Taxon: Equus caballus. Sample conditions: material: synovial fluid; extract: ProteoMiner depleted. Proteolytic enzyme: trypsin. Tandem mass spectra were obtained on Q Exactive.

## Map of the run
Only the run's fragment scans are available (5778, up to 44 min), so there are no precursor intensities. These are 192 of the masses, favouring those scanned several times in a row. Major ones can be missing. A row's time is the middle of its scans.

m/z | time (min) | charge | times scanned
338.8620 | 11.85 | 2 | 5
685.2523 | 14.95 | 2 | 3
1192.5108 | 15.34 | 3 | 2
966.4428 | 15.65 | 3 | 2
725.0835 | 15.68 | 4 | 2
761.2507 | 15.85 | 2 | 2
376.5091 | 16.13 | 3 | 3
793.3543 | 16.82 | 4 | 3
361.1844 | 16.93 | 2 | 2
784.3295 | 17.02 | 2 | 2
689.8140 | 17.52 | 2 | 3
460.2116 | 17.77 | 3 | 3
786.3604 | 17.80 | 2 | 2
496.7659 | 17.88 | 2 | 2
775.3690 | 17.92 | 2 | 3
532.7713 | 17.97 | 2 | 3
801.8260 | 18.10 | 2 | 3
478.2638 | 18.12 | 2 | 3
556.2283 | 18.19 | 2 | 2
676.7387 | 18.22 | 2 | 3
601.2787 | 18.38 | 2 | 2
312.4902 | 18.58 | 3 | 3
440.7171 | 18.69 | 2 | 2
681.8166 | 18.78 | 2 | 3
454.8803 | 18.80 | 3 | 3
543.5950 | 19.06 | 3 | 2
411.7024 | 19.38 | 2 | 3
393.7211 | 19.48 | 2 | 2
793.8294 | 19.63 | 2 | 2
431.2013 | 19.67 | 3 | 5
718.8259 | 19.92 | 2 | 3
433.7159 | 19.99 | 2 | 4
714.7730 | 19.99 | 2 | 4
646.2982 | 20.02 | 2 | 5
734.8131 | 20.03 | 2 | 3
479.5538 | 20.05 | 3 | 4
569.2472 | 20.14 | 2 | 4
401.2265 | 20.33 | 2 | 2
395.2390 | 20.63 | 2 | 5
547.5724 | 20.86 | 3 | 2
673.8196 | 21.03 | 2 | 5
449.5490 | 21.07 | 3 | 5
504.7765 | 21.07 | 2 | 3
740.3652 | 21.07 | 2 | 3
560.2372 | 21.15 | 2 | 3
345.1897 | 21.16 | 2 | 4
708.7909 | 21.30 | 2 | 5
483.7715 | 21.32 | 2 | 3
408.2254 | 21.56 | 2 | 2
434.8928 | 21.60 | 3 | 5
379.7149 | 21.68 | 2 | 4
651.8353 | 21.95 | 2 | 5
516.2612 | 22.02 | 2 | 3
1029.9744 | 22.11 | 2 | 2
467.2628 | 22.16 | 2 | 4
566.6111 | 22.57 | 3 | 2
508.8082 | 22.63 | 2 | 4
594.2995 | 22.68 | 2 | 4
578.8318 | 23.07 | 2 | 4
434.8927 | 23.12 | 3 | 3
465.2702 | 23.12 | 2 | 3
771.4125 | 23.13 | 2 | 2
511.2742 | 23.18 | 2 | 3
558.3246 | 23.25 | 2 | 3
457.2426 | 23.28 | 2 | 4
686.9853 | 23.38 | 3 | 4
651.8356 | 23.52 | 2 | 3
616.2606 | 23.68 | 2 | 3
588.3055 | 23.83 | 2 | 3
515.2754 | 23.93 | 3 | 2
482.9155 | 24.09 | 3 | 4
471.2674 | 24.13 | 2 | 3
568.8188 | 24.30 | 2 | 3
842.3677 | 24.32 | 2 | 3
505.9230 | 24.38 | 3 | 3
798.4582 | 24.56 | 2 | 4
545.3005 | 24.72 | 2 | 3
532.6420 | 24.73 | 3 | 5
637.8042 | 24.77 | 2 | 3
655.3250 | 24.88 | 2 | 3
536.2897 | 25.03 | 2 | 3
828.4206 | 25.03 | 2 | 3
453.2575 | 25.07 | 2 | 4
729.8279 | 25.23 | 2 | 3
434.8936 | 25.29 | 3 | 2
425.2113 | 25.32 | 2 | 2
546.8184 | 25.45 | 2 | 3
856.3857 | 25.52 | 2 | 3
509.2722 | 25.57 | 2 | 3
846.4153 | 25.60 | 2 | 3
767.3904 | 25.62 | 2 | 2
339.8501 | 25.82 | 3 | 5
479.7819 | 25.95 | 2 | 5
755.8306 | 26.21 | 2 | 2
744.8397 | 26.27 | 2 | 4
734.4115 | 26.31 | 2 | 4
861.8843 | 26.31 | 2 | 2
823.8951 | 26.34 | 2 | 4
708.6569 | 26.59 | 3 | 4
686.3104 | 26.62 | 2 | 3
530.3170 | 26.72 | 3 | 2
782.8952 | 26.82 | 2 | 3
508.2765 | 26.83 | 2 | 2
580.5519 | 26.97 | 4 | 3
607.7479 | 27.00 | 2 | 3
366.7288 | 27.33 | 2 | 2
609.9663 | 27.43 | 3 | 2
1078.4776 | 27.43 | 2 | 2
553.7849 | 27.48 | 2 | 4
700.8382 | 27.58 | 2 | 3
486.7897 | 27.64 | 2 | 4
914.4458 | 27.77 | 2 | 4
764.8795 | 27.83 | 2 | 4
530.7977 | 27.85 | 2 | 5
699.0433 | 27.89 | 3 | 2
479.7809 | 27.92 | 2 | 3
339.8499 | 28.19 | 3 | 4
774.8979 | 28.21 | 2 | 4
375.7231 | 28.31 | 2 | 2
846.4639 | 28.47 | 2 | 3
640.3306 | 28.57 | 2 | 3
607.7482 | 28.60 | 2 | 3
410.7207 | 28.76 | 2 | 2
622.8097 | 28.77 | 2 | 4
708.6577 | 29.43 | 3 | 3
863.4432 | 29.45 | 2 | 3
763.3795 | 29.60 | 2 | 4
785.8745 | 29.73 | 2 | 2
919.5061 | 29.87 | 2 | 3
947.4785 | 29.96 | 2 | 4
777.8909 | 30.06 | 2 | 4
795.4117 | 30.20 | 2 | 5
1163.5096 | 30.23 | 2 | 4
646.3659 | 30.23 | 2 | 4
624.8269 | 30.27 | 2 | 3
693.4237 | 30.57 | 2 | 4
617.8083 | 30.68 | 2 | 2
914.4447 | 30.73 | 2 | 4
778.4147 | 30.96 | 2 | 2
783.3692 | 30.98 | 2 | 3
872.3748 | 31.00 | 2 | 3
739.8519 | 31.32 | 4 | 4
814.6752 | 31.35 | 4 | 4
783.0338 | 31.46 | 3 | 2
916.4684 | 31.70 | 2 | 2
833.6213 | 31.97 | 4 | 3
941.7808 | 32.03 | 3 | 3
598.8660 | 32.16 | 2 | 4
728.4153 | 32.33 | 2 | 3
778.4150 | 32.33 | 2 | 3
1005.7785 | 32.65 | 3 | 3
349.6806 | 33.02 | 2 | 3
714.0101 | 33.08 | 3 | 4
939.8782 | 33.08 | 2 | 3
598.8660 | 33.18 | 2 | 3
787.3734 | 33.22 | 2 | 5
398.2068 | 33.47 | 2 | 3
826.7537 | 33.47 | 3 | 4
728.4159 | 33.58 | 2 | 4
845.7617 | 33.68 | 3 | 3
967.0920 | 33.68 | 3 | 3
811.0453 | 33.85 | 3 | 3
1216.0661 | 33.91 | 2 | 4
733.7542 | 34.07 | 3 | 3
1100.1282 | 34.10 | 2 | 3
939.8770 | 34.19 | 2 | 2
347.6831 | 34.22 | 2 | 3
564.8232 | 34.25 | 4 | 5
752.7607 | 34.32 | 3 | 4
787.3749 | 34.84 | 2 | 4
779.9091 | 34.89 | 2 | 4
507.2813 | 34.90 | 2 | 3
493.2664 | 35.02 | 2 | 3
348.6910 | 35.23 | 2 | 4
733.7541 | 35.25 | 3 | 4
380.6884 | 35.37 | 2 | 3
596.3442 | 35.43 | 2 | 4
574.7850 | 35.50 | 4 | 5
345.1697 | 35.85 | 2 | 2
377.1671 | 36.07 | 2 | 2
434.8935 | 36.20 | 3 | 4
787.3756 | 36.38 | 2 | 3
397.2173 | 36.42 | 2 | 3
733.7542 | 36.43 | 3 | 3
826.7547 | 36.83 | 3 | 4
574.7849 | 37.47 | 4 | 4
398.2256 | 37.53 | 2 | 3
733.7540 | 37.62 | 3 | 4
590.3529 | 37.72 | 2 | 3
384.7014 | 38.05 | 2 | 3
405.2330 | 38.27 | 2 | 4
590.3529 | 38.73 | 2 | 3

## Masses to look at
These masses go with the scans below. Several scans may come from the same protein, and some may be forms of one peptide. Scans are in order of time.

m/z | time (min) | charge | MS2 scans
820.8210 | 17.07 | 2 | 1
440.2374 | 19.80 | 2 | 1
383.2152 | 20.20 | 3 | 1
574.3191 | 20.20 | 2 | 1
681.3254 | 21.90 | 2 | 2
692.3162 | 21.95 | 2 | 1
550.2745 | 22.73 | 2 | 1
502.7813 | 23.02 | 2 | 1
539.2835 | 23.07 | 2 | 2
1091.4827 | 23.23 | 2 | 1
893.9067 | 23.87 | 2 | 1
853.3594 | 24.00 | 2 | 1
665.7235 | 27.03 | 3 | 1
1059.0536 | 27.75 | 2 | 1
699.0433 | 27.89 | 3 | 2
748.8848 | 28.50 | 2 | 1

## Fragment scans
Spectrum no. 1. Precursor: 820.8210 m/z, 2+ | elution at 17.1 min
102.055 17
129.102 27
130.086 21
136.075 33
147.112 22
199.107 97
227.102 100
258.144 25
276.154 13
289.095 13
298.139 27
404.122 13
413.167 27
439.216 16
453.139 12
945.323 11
Candidates:
1. PEADEC[+57.0215]QDEQYEK: very strong
Identified fragments:
| m/z | ion |
|---|---|
| 227.102 | b2 |
| 199.107 | a2 |
| 136.075 | imm Y |
| 298.139 | b3 |
| 413.167 | b4 |
| 129.102 | y1-H2O |
| 258.144 | y2-H2O |
| 147.112 | y1 |
| 130.086 | y1-NH3 |
| 102.055 | imm E |
| 439.216 | y3 |
| 404.122 | int. C[+57.0215]QD |
| 276.154 | y2 |
| 289.095 | int. C[+57.0215]Q |
| 945.323 | b8 |

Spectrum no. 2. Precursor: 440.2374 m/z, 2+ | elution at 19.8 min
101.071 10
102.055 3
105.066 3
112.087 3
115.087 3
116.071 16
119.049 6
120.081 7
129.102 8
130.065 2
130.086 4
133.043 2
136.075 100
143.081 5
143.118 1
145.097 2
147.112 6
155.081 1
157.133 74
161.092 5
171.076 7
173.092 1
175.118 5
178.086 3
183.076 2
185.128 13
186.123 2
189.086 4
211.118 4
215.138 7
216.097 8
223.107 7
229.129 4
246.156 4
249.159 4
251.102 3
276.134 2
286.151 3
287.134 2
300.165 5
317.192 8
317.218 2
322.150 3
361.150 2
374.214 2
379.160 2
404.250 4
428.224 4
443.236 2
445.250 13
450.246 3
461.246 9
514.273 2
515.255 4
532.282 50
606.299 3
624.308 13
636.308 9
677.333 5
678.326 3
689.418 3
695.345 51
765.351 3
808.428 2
Candidates:
1. ALYSQARA: very strong
Identified fragments:
| m/z | ion |
|---|---|
| 136.075 | imm Y |
| 157.133 | a2 |
| 695.345 | y6 |
| 532.282 | y5 |
| 185.128 | b2 |
| 445.250 | y4 |
| 101.071 | imm Q |
| 317.192 | y3 |
| 216.097 | int. SQ |
| 223.107 | int. YS-CO |
| 677.333 | y6-H2O |
| 300.165 | y3-NH3 |
| 229.129 | y2-NH3 |
| 246.156 | y2 |
| 515.255 | y5-NH3 |
| 428.224 | y4-NH3 |
| 251.102 | int. YS |
| 112.087 | imm R-NH3 |
| 808.428 | y7 |
| 361.150 | int. YSQ-H2O |
| 514.273 | y5-H2O |
| 287.134 | int. SQA |
| 379.160 | int. YSQ |
| 443.236 | int. SQAR |

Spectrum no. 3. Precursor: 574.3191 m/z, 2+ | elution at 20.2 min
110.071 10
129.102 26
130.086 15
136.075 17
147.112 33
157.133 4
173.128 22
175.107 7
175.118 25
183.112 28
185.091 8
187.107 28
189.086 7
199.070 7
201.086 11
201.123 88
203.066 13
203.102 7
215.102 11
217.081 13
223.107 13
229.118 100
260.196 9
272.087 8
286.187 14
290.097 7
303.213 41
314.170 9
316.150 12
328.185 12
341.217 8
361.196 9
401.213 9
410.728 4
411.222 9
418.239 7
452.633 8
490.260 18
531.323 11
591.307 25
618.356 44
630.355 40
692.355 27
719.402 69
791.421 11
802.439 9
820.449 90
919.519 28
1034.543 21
Candidates:
1. LDVTTSIDRK: very strong
Identified fragments:
| m/z | ion |
|---|---|
| 229.118 | b2 |
| 820.449 | y7 |
| 201.123 | a2 |
| 719.402 | y6 |
| 618.356 | y5 |
| 303.213 | y2 |
| 147.112 | y1 |
| 919.519 | y8 |
| 187.107 | int. DV-CO |
| 129.102 | y1-H2O |
| 1034.543 | y9 |
| 130.086 | y1-NH3 |
| 286.187 | y2-NH3 |
| 328.185 | b3 |
| 316.150 | int. DVT |
| 215.102 | int. DV |
| 531.323 | y4 |
| 802.439 | y7-H2O |
| 411.222 | b4-H2O |
| 401.213 | y3-NH3 |
| 185.091 | int. TT-H2O |
| 203.102 | int. TT |
| 189.086 | int. TS |
| 418.239 | y3 |
| 175.107 | int. TT-CO |
| 410.728 | y7(2+) |

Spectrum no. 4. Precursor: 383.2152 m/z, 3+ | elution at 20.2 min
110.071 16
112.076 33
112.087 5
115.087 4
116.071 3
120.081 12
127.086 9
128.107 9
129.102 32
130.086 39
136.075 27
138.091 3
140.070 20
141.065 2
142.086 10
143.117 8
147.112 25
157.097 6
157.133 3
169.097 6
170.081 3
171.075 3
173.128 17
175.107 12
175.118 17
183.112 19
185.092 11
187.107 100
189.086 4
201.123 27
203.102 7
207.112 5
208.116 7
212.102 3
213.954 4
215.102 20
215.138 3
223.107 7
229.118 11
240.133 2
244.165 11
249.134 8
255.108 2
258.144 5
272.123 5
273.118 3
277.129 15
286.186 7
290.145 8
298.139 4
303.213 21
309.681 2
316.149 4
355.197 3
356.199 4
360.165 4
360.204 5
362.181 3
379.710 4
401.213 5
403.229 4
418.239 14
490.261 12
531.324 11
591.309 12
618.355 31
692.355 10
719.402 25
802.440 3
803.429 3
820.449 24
The same neutral mass as scan 3, at another charge and at about the same time. The peaks in common include scan 3's b2, y1, y2, y3, y4, y5, y6 and y7.
Candidates:
1. LDVTTSIDRK: very strong
Identified fragments:
| m/z | ion |
|---|---|
| 130.086 | y1-NH3 |
| 129.102 | y1-H2O |
| 618.355 | y5 |
| 201.123 | a2 |
| 719.402 | y6 |
| 147.112 | y1 |
| 820.449 | y7 |
| 303.213 | y2 |
| 418.239 | y3 |
| 531.324 | y4 |
| 229.118 | b2 |
| 286.186 | y2-NH3 |
| 360.204 | y6(2+) |
| 401.213 | y3-NH3 |
| 112.087 | imm R-NH3 |
| 298.139 | int. DVT-H2O |
| 316.149 | int. DVT |
| 803.429 | y7-NH3 |
| 802.440 | y7-H2O |
| 309.681 | y5(2+) |

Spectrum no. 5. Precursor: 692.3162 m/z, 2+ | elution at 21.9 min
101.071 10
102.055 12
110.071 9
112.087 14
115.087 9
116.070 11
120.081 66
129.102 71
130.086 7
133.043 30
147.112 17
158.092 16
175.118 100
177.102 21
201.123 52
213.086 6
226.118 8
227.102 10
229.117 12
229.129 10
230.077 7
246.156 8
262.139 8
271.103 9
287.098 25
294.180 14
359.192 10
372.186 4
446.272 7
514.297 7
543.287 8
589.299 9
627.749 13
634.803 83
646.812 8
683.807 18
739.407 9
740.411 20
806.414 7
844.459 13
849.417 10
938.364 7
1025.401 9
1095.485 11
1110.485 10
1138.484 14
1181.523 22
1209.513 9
Candidates:
1. DIC[+57.0215]EGQVNSLAR with a sodium ion in place of a proton (+21.982 Da) (unlocalised): strong
Identified fragments:
| m/z | ion |
|---|---|
| 175.118 | y1 |
| 634.803 | y11(2+) |
| 201.123 | a2 |
| 133.043 | imm C(cam) |
| 1181.523 | a11 |
| 683.807 | precursor-NH3(2+) |
| 158.092 | y1-NH3 |
| 112.087 | imm R-NH3 |
| 1138.484 | b10 |
| 844.459 | y8 |
| 229.117 | b2 |
| 101.071 | imm Q |
| 229.129 | y2-NH3 |
| 1110.485 | a10 |
| 1209.513 | b11 |
| 1025.401 | b9 |
| 543.287 | y5-NH3 |
| 246.156 | y2 |
| 938.364 | b8 |
| 446.272 | y4 |

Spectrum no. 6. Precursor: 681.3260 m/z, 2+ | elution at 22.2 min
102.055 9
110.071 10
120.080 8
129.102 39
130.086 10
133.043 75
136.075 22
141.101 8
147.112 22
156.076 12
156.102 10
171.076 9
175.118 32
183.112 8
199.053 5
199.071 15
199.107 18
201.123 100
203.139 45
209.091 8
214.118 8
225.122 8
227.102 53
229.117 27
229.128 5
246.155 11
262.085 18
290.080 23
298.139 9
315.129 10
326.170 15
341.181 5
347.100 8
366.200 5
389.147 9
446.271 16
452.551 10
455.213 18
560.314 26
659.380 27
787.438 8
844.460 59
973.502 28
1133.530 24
Relative to scan 5, the neutral mass is about 21.98 Da lighter. Recurring here: scan 5's b2, y1, y2, y4 and y8.
Candidates:
1. DIC[+57.0215]EGQVNSLAR: very strong
Identified fragments:
| m/z | ion |
|---|---|
| 201.123 | a2 |
| 133.043 | imm C(cam) |
| 844.460 | y8 |
| 175.118 | y1 |
| 973.502 | y9 |
| 229.117 | b2 |
| 659.380 | y6 |
| 560.314 | y5 |
| 1133.530 | y10 |
| 290.080 | int. C[+57.0215]E |
| 262.085 | int. C[+57.0215]E-CO |
| 446.271 | y4 |
| 246.155 | y2 |
| 315.129 | int. EGQ |
| 102.055 | imm E |
| 389.147 | b3 |
| 214.118 | int. VN |
| 787.438 | y7 |
| 347.100 | int. C[+57.0215]EG |
| 229.128 | y2-NH3 |

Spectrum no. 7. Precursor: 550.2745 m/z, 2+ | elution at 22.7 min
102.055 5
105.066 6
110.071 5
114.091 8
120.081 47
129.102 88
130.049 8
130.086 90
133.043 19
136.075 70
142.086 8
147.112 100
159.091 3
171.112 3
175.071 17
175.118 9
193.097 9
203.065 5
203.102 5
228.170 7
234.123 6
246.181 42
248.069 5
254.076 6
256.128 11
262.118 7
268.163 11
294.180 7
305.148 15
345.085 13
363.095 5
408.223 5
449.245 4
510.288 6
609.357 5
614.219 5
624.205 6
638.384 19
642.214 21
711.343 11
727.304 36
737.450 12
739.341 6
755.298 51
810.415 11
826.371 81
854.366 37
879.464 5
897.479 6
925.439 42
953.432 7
Candidates: not identified

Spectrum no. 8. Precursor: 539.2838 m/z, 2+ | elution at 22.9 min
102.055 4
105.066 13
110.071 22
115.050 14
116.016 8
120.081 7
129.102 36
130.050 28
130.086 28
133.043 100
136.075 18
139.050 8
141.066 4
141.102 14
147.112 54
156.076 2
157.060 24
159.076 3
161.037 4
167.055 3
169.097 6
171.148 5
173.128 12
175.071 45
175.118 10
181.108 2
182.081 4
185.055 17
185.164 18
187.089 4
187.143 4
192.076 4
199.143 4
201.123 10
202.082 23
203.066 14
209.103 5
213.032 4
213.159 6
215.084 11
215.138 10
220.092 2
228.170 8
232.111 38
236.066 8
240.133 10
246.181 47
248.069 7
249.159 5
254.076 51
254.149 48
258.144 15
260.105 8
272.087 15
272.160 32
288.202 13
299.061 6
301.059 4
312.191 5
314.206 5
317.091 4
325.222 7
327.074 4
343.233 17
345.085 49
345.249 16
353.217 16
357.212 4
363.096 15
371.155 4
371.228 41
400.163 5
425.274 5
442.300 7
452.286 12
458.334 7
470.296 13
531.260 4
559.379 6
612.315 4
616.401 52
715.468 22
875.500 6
Candidates:
1. DSC[+57.0215]VGTLVVK: very strong
Identified fragments:
| m/z | ion |
|---|---|
| 133.043 | imm C(cam) |
| 147.112 | y1 |
| 616.401 | y6 |
| 345.085 | b3-H2O |
| 254.149 | int. GTL-H2O |
| 246.181 | y2 |
| 175.071 | a2 |
| 371.228 | int. VGTL |
| 129.102 | y1-H2O |
| 272.160 | int. GTL |
| 130.086 | y1-NH3 |
| 715.468 | y7 |
| 185.055 | b2-H2O |
| 345.249 | y3 |
| 258.144 | int. VGT |
| 363.096 | b3 |
| 203.066 | b2 |
| 240.133 | int. VGT-H2O |
| 228.170 | y2-H2O |
| 458.334 | y4 |
| 875.500 | y8 |
| 559.379 | y5 |
| 314.206 | int. TLV |

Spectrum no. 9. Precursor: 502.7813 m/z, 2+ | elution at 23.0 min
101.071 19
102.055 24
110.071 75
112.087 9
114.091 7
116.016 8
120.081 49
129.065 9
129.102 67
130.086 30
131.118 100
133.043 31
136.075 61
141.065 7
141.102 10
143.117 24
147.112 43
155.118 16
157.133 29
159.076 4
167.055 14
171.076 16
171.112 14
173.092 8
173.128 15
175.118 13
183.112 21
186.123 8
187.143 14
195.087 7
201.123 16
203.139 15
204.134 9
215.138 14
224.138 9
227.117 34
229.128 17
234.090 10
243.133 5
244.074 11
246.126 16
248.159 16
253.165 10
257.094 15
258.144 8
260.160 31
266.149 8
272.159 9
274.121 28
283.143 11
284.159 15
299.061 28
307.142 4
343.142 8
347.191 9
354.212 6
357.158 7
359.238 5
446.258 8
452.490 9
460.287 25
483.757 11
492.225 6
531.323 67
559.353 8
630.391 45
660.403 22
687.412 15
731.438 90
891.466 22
Candidates:
1. LC[+57.0215]TVATLRA: very strong
Identified fragments:
| m/z | ion |
|---|---|
| 731.438 | y7 |
| 531.323 | y5 |
| 630.391 | y6 |
| 133.043 | imm C(cam) |
| 274.121 | b2 |
| 460.287 | y4 |
| 891.466 | y8 |
| 229.128 | y2-NH3 |
| 246.126 | a2 |
| 112.087 | imm R-NH3 |
| 272.159 | int. TVA |
| 357.158 | b3-H2O |
| 359.238 | y3 |

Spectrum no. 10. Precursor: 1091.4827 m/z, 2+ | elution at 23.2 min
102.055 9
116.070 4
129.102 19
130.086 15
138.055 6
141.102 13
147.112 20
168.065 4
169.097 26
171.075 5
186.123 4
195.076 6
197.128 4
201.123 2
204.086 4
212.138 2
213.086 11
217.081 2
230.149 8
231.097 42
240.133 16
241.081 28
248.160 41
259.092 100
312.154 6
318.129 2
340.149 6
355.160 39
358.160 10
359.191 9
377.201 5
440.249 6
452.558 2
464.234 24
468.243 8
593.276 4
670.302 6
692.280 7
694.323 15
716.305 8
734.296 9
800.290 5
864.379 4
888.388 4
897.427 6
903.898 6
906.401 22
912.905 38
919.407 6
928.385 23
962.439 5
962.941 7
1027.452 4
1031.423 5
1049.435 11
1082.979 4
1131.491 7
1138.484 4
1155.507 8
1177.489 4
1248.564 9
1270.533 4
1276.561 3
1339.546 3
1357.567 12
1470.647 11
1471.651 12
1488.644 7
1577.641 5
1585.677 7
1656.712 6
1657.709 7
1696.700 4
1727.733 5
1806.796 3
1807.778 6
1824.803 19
Candidates: unidentified

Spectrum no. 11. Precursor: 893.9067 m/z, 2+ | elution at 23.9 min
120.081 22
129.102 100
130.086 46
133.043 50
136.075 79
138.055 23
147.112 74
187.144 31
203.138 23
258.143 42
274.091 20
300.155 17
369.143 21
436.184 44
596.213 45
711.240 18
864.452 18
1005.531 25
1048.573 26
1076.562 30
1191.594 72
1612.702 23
Candidates:
1. TLRATYGELADC[+57.0215]C[+57.0215]EK: strong
Identified fragments:
| m/z | ion |
|---|---|
| 129.102 | y1-H2O |
| 136.075 | imm Y |
| 147.112 | y1 |
| 1191.594 | b11 |
| 133.043 | imm C(cam) |
| 130.086 | y1-NH3 |
| 596.213 | y4 |
| 436.184 | y3 |
| 258.143 | y2-H2O |
| 187.144 | a2 |
| 1076.562 | b10 |
| 1048.573 | a10 |
| 1005.531 | b9 |
| 711.240 | y5 |
| 300.155 | int. GEL |

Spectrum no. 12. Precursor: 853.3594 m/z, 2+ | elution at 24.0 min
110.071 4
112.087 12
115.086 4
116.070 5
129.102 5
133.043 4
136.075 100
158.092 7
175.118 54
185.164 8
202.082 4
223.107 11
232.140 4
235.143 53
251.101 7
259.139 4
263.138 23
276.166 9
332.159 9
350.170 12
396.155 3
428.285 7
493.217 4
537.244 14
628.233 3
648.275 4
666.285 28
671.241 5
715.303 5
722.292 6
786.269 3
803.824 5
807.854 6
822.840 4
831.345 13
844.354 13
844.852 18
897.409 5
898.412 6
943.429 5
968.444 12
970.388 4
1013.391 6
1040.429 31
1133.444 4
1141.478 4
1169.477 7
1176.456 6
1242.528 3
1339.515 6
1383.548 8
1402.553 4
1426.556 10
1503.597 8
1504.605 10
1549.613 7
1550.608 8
Candidates:
1. VYSYYNLDETC[+57.0215]TR with a sodium ion in place of a proton (+21.982 Da) (unlocalised): strong
Identified fragments:
| m/z | ion |
|---|---|
| 136.075 | imm Y |
| 175.118 | y1 |
| 235.143 | a2 |
| 1040.429 | b8 |
| 666.285 | y5 |
| 263.138 | b2 |
| 844.852 | precursor-NH3(2+) |
| 537.244 | y4 |
| 844.354 | precursor-H2O(2+) |
| 112.087 | imm R-NH3 |
| 350.170 | b3 |
| 223.107 | int. YS-CO |
| 1426.556 | y11-NH3 |
| 276.166 | y2 |
| 332.159 | b3-H2O |
| 158.092 | y1-NH3 |
| 251.101 | int. YS |
| 1169.477 | b9 |
| 1013.391 | y8-NH3 |
| 1176.456 | y9-NH3 |
| 722.292 | y11(2+) |
| 1339.515 | y10-NH3 |
| 803.824 | y12(2+) |
| 259.139 | y2-NH3 |
| 133.043 | imm C(cam) |
| 648.275 | y5-H2O |
| 1141.478 | a9 |
| 786.269 | y6-NH3 |

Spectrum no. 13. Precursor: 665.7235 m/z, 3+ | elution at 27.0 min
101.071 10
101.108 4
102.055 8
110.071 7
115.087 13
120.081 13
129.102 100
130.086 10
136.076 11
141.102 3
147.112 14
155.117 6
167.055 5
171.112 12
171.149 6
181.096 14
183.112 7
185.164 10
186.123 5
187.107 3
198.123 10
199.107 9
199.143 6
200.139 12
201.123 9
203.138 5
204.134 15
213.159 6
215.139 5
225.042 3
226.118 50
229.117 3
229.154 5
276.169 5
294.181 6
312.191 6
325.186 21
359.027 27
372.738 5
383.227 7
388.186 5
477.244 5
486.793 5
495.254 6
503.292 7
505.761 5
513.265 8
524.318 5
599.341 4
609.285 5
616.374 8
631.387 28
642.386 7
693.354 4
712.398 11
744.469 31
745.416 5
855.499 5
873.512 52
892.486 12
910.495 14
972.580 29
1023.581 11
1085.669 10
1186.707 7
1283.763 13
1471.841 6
Candidates:
1. KAPQVSTPTLVEIGRTLGK: very strong
Identified fragments:
| m/z | ion |
|---|---|
| 129.102 | y1-H2O |
| 873.512 | y8 |
| 226.118 | int. PQ |
| 744.469 | y7 |
| 972.580 | y9 |
| 631.387 | y6 |
| 325.186 | int. PQV |
| 204.134 | y2 |
| 910.495 | b9 |
| 147.112 | y1 |
| 181.096 | int. TP-H2O |
| 1283.763 | y12 |
| 892.486 | b9-H2O |
| 171.112 | int. IG |
| 200.139 | b2 |
| 712.398 | b7 |
| 1023.581 | b10 |
| 101.071 | imm Q |
| 198.123 | int. PQ-CO |
| 130.086 | y1-NH3 |
| 1085.669 | y10 |
| 185.164 | int. LV-CO |
| 201.123 | y4-NH3(2+) |
| 199.107 | int. TP |
| 102.055 | imm E |
| 513.265 | int. PQVST |
| 1186.707 | y11 |
| 183.112 | b2-NH3 |
| 503.292 | b10-H2O(2+) |
| 642.386 | y12(2+) |
| 213.159 | int. LV |
| 294.181 | int. PTL-H2O |
| 312.191 | int. PTL |
| 1471.841 | y14 |
| 372.738 | y7(2+) |
| 215.139 | int. TL |
| 524.318 | b5 |
| 186.123 | y2-H2O |
| 855.499 | y8-H2O |
| 486.793 | y9(2+) |
| 599.341 | y17(3+) |
| 101.108 | a1 |
| 187.107 | y2-NH3 |
| 229.117 | int. VE |

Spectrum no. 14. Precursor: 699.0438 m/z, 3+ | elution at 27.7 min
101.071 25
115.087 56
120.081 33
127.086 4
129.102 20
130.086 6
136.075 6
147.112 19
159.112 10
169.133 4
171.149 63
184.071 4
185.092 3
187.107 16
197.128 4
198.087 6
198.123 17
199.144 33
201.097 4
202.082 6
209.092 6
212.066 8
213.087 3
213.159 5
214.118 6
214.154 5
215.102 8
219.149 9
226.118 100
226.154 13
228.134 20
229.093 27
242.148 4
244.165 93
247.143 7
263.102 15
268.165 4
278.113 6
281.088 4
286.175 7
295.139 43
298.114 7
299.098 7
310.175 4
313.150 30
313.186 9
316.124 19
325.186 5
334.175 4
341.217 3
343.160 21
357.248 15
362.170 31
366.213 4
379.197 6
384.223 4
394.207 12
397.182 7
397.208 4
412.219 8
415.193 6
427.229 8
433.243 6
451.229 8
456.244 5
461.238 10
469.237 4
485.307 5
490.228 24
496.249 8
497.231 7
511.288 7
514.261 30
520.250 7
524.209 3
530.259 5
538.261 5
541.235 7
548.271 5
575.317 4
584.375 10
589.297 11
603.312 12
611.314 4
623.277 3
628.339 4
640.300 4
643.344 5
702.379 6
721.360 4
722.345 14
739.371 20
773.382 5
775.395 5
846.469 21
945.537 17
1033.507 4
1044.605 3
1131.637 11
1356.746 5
Candidates:
1. VVNNSPQPQSVVFDVQIPK: very strong
Identified fragments:
| m/z | ion |
|---|---|
| 244.165 | y2 |
| 171.149 | a2 |
| 295.139 | int. SPQ-H2O |
| 199.144 | b2 |
| 120.081 | imm F |
| 362.170 | int. VFD |
| 313.150 | int. SPQ |
| 514.261 | b5 |
| 101.071 | imm Q |
| 490.228 | int. FDVQ |
| 343.160 | int. DVQ |
| 846.469 | y7 |
| 129.102 | y1-H2O |
| 739.371 | b7 |
| 316.124 | int. NNS |
| 147.112 | y1 |
| 945.537 | y8 |
| 357.248 | y3 |
| 722.345 | b7-NH3 |
| 226.154 | y2-H2O |
| 1131.637 | y10 |
| 584.375 | y5 |
| 461.238 | int. VVFD |
| 313.186 | b3 |
| 451.229 | int. PQPQ |
| 496.249 | b5-H2O |
| 412.219 | int. PQSV |
| 427.229 | b4 |
| 298.114 | int. NNS-H2O |
| 497.231 | b5-NH3 |
| 286.175 | int. SVV |
| 511.288 | int. PQSVV |
| 130.086 | y1-NH3 |
| 433.243 | int. SVVF |
| 415.193 | int. VNNS |
| 485.307 | y4 |
| 538.261 | int. PQPQS |
| 1356.746 | y12 |
| 456.244 | int. DVQI |
| 268.165 | int. SVV-H2O |
| 611.314 | b6 |
| 1033.507 | b10-H2O |
| 721.360 | b7-H2O |
| 341.217 | int. VQI |
| 1044.605 | y9 |

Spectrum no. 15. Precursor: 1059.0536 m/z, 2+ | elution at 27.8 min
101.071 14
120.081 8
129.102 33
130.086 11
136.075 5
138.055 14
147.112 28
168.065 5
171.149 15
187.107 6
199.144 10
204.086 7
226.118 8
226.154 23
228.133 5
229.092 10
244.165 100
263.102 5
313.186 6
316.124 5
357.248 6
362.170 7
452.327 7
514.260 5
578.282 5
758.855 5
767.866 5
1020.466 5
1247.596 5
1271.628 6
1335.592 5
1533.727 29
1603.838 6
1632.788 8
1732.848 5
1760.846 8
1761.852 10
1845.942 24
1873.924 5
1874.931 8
Candidates:
1. VVNNSPQPQSVVFDVQIPK, carrying a sodium ion in place of a proton (+21.982 Da) at an undetermined site: weak
Identified fragments:
| m/z | ion |
|---|---|
| 244.165 | y2 |
| 129.102 | y1-H2O |
| 1533.727 | b14 |
| 147.112 | y1 |
| 1845.942 | a17 |
| 226.154 | y2-H2O |
| 171.149 | a2 |
| 101.071 | imm Q |
| 130.086 | y1-NH3 |
| 1761.852 | b16 isotope |
| 229.092 | int. NN |
| 199.144 | b2 |
| 226.118 | int. PQ |
| 1760.846 | b16 |
| 120.081 | imm F |
| 1632.788 | b15 |
| 1874.931 | b17 isotope |
| 1603.838 | y14 |
| 313.186 | b3 |
| 357.248 | y3 |
| 187.107 | int. SV |
| 514.260 | b5 |
| 1732.848 | a16 |
| 316.124 | int. NNS |
| 228.133 | int. VQ |
| 1873.924 | b17 |

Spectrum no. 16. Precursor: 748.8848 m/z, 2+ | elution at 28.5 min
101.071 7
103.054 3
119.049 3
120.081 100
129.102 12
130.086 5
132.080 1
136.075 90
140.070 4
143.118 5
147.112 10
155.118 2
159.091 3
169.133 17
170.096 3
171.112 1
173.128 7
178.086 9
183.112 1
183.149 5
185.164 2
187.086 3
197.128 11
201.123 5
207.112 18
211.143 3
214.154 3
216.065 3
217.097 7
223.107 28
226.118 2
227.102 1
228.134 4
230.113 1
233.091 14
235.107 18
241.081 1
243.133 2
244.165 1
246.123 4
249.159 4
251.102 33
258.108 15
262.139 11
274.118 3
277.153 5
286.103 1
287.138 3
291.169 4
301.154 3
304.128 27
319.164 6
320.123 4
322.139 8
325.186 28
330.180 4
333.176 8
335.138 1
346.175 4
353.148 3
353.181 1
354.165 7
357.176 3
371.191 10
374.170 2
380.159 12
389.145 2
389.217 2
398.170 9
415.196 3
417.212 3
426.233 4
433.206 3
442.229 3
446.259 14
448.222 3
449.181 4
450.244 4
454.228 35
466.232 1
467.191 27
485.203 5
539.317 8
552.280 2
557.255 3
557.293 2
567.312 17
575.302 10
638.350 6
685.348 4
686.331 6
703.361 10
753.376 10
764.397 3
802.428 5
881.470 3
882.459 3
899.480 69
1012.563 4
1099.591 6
Candidates:
1. YSFSIPVQELADK: very strong
Identified fragments:
| m/z | ion |
|---|---|
| 120.081 | imm F |
| 136.075 | imm Y |
| 899.480 | y8 |
| 454.228 | int. PVQE |
| 251.102 | b2 |
| 223.107 | a2 |
| 325.186 | int. PVQ |
| 467.191 | b4-H2O |
| 304.128 | int. SFS-H2O |
| 235.107 | int. SF |
| 207.112 | int. SF-CO |
| 169.133 | int. PV-CO |
| 567.312 | int. PVQEL |
| 258.108 | int. QE |
| 446.259 | y4 |
| 233.091 | b2-H2O |
| 380.159 | b3-H2O |
| 129.102 | y1-H2O |
| 197.128 | int. PV |
| 262.139 | y2 |
| 575.302 | y5 |
| 371.191 | int. QEL |
| 703.361 | y6 |
| 147.112 | y1 |
| 398.170 | b3 |
| 333.176 | y3 |
| 322.139 | int. SFS |
| 101.071 | imm Q |
| 173.128 | int. SI-CO |
| 217.097 | int. SF-H2O |
| 638.350 | int. PVQELA |
| 686.331 | y6-NH3 |
| 1099.591 | y10 |
| 183.149 | int. IP-CO |
| 130.086 | y1-NH3 |
| 485.203 | b4 |
| 802.428 | y7 |
| 201.123 | int. SI |
| 450.244 | y8(2+) |
| 1012.563 | y9 |
| 685.348 | y6-H2O |
| 228.134 | int. VQ |
| 881.470 | y8-H2O |
| 211.143 | int. IP |
| 442.229 | int. QELA |
| 357.176 | int. VQE |
| 882.459 | y8-NH3 |
| 243.133 | int. EL |
| 557.293 | y5-H2O |
| 183.112 | int. SI-H2O |
| 353.181 | int. QEL-H2O |
| 230.113 | int. QE-CO |

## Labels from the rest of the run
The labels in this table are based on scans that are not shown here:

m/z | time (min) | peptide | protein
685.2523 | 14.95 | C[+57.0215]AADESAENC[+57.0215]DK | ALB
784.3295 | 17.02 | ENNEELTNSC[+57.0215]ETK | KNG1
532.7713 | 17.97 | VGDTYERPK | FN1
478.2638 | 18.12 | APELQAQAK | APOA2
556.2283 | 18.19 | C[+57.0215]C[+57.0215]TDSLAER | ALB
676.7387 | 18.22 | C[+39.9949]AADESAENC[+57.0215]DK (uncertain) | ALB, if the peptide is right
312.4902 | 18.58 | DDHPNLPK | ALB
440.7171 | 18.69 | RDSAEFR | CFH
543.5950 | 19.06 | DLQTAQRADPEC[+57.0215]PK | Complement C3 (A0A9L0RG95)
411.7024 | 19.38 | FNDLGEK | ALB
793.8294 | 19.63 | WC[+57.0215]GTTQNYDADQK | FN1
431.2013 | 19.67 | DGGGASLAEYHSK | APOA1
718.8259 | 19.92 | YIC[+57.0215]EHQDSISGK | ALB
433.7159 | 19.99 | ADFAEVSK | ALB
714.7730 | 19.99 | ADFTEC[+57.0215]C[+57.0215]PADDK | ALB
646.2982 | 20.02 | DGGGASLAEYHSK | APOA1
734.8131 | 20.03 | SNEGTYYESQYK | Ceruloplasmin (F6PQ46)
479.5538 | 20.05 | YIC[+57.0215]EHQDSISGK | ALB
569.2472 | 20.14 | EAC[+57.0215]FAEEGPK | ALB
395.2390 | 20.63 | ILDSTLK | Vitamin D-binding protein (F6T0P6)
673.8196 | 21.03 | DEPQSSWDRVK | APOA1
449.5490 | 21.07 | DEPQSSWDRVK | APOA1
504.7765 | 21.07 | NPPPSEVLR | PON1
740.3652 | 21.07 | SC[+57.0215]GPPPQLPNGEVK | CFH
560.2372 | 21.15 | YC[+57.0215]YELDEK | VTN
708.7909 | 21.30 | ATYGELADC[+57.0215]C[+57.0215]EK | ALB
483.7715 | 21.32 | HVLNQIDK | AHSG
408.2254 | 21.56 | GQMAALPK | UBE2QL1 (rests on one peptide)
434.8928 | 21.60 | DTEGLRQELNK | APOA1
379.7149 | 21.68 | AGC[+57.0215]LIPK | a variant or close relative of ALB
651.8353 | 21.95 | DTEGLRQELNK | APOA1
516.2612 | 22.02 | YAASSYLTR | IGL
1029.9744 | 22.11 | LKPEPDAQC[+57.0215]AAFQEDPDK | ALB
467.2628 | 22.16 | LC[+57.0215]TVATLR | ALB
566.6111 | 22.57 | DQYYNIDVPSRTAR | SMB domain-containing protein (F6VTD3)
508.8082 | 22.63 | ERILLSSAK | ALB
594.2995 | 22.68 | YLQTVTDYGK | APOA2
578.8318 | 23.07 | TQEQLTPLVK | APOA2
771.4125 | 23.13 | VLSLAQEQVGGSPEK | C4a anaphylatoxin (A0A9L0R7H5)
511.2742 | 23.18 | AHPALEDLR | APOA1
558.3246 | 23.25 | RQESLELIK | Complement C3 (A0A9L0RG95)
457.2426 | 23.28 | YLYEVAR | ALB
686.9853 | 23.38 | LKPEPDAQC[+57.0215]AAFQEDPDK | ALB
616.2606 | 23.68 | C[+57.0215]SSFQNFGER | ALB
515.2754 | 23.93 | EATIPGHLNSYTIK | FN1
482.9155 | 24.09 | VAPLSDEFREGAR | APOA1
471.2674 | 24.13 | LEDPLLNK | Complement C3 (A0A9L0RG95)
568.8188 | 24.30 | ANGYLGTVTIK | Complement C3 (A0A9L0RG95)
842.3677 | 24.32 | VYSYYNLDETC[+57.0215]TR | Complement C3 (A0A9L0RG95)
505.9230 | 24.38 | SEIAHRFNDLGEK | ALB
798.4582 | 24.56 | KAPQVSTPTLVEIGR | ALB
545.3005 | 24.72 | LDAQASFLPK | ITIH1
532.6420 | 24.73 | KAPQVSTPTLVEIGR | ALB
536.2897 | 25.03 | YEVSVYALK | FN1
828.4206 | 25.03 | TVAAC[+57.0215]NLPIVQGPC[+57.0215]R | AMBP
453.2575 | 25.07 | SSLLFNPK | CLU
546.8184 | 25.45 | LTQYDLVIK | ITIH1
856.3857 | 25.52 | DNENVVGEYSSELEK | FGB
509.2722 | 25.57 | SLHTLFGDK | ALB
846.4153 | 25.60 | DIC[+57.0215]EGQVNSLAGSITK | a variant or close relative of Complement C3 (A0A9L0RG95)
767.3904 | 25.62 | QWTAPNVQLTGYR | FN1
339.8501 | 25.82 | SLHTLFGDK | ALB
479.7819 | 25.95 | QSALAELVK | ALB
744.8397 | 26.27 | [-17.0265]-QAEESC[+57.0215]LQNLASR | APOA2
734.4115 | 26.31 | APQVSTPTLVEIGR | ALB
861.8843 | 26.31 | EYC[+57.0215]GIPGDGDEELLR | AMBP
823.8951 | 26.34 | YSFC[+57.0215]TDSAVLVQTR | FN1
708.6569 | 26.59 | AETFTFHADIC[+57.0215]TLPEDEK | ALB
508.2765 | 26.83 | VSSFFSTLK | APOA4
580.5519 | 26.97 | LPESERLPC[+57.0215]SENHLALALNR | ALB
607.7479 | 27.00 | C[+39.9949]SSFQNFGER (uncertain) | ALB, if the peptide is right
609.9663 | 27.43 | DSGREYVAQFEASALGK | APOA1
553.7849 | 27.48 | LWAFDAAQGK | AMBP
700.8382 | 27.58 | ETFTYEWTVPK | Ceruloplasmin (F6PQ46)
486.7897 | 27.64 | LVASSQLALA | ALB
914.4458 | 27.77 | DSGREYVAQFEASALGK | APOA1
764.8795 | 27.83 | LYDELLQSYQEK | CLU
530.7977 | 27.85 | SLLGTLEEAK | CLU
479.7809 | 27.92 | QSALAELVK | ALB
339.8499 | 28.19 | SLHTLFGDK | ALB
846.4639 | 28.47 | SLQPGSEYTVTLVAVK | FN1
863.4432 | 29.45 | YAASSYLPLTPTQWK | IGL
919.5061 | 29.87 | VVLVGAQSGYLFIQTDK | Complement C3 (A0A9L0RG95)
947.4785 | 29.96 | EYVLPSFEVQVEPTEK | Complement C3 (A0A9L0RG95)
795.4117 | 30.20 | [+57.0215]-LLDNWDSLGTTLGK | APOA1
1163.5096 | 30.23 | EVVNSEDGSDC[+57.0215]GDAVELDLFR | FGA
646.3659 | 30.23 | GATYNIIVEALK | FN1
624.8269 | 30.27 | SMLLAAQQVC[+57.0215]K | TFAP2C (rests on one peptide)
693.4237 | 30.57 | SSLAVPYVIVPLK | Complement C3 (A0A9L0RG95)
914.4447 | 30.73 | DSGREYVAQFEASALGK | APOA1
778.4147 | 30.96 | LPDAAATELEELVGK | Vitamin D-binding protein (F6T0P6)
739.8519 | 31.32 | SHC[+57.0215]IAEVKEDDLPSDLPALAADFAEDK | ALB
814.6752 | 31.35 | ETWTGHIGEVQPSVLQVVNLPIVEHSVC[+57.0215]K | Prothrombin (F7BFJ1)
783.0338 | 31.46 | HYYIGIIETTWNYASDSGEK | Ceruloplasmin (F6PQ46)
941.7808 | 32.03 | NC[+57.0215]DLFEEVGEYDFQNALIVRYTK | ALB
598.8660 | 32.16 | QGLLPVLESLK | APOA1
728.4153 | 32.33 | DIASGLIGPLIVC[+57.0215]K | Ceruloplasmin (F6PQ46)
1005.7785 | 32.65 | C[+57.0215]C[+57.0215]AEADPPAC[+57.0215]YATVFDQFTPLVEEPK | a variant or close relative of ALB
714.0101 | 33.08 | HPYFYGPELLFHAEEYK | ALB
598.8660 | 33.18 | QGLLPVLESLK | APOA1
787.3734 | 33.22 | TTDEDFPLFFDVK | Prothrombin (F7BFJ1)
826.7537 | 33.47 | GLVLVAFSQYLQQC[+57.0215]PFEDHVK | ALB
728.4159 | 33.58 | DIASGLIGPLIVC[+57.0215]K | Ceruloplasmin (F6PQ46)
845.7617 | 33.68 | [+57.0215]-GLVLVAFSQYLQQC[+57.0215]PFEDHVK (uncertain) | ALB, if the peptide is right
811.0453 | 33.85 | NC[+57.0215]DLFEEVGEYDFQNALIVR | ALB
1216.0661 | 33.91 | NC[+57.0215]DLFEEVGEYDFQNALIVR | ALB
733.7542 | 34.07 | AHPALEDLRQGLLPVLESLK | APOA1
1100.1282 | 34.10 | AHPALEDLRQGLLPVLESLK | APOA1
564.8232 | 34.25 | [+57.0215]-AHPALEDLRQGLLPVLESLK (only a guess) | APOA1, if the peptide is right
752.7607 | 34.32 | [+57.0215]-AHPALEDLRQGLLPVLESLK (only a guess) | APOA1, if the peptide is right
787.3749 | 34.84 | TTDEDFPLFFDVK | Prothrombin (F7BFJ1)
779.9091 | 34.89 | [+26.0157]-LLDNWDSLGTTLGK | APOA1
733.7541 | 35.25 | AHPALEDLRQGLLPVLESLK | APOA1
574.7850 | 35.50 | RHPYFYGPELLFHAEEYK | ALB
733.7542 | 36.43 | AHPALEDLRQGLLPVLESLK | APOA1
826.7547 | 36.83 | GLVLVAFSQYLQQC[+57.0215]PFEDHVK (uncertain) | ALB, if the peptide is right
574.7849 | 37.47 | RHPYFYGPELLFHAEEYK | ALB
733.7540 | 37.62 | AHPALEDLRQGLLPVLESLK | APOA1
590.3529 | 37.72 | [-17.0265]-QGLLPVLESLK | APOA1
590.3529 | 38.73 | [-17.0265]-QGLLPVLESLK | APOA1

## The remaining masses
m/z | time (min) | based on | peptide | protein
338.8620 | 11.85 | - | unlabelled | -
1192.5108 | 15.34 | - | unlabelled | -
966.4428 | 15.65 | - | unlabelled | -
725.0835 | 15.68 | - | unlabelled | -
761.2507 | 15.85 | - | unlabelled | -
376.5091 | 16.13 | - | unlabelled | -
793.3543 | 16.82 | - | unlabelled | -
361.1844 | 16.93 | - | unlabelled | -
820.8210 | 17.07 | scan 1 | PEADEC[+57.0215]QDEQYEK | a variant or close relative of Complement C3 (A0A9L0RG95)
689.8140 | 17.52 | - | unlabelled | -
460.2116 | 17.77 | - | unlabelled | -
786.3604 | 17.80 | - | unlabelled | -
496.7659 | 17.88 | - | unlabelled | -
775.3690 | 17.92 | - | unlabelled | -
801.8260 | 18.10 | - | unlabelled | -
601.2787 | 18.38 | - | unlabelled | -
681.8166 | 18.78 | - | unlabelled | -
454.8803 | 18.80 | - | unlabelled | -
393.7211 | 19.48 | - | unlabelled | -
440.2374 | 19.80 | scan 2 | ALYSQARA | ITIH2
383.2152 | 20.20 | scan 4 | LDVTTSIDRK | APOB
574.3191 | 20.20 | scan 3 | LDVTTSIDRK | APOB
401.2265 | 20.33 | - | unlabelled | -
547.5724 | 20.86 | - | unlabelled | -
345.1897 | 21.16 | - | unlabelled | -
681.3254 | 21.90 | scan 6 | DIC[+57.0215]EGQVNSLAR | Complement C3 (A0A9L0RG95)
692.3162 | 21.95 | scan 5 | DIC[+57.0215]EGQVNSLAR + a sodium ion in place of a proton (+21.982 Da) (site open) | Complement C3 (A0A9L0RG95)
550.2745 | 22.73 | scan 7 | unlabelled | -
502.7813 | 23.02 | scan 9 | LC[+57.0215]TVATLRA | ALB
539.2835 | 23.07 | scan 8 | DSC[+57.0215]VGTLVVK | Complement C3 (A0A9L0RG95)
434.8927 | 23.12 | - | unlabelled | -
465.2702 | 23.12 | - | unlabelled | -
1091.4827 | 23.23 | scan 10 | unlabelled | -
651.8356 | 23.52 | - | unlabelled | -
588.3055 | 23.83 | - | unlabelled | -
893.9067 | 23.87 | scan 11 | TLRATYGELADC[+57.0215]C[+57.0215]EK | ALB
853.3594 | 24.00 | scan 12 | VYSYYNLDETC[+57.0215]TR, carrying a sodium ion in place of a proton (+21.982 Da) at an undetermined site | Complement C3 (A0A9L0RG95)
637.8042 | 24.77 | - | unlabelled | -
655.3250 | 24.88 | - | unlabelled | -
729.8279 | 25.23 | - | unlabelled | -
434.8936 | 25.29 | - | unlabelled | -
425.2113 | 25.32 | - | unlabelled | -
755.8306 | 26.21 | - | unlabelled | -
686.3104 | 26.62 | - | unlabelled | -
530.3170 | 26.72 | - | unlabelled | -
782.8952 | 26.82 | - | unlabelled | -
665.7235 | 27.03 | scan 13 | KAPQVSTPTLVEIGRTLGK | ALB
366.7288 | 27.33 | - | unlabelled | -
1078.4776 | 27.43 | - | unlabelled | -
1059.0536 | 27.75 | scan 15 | VVNNSPQPQSVVFDVQIPK and a sodium ion in place of a proton (+21.982 Da), position not fixed by the fragments (only a guess) | ITIH2, if the peptide is right
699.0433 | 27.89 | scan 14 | VVNNSPQPQSVVFDVQIPK | ITIH2
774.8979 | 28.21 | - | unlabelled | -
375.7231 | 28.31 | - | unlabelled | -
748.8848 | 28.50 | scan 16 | YSFSIPVQELADK | APOB
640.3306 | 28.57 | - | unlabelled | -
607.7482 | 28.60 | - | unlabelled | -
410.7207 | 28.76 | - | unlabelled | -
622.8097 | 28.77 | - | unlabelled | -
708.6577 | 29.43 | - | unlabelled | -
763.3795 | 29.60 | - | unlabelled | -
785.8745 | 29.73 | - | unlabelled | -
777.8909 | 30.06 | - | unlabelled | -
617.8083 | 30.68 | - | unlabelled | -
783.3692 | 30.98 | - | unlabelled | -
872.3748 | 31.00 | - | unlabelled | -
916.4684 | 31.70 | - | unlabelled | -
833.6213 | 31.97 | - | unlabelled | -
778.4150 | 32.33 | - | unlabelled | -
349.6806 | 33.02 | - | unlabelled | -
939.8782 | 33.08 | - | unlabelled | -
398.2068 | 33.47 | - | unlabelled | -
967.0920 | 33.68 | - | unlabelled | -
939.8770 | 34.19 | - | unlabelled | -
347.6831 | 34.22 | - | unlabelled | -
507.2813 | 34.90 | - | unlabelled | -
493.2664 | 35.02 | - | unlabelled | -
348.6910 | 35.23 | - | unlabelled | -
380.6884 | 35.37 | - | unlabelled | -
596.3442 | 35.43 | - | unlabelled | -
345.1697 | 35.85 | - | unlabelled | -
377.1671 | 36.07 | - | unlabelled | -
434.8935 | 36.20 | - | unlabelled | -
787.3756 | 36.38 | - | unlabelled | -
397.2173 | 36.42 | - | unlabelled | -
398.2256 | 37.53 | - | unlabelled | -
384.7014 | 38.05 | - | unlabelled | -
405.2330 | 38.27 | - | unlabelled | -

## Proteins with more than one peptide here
- Scans 1, 5, 6, 8 and 12: 4 peptides of Complement C3 (C3, A0A9L0RG95) or of its close relatives.
- Scans 2 and 14: 2 peptides of Inter-alpha-trypsin inhibitor heavy chain 2 (ITIH2, F7DAF6). These scans cover residues 94-112 and 140-147 of its 946 residues. Scan 15 may belong here too.
- Scans 3, 4 and 16: 2 peptides of Apolipoprotein B (APOB, A0A3Q2HRX3). These scans cover residues 3682-3691 and 3709-3721 of its 4562 residues.
- Scans 9, 11 and 13: 3 peptides of Albumin (ALB, P35747). These scans cover residues 98-117 and 437-455 of its 607 residues.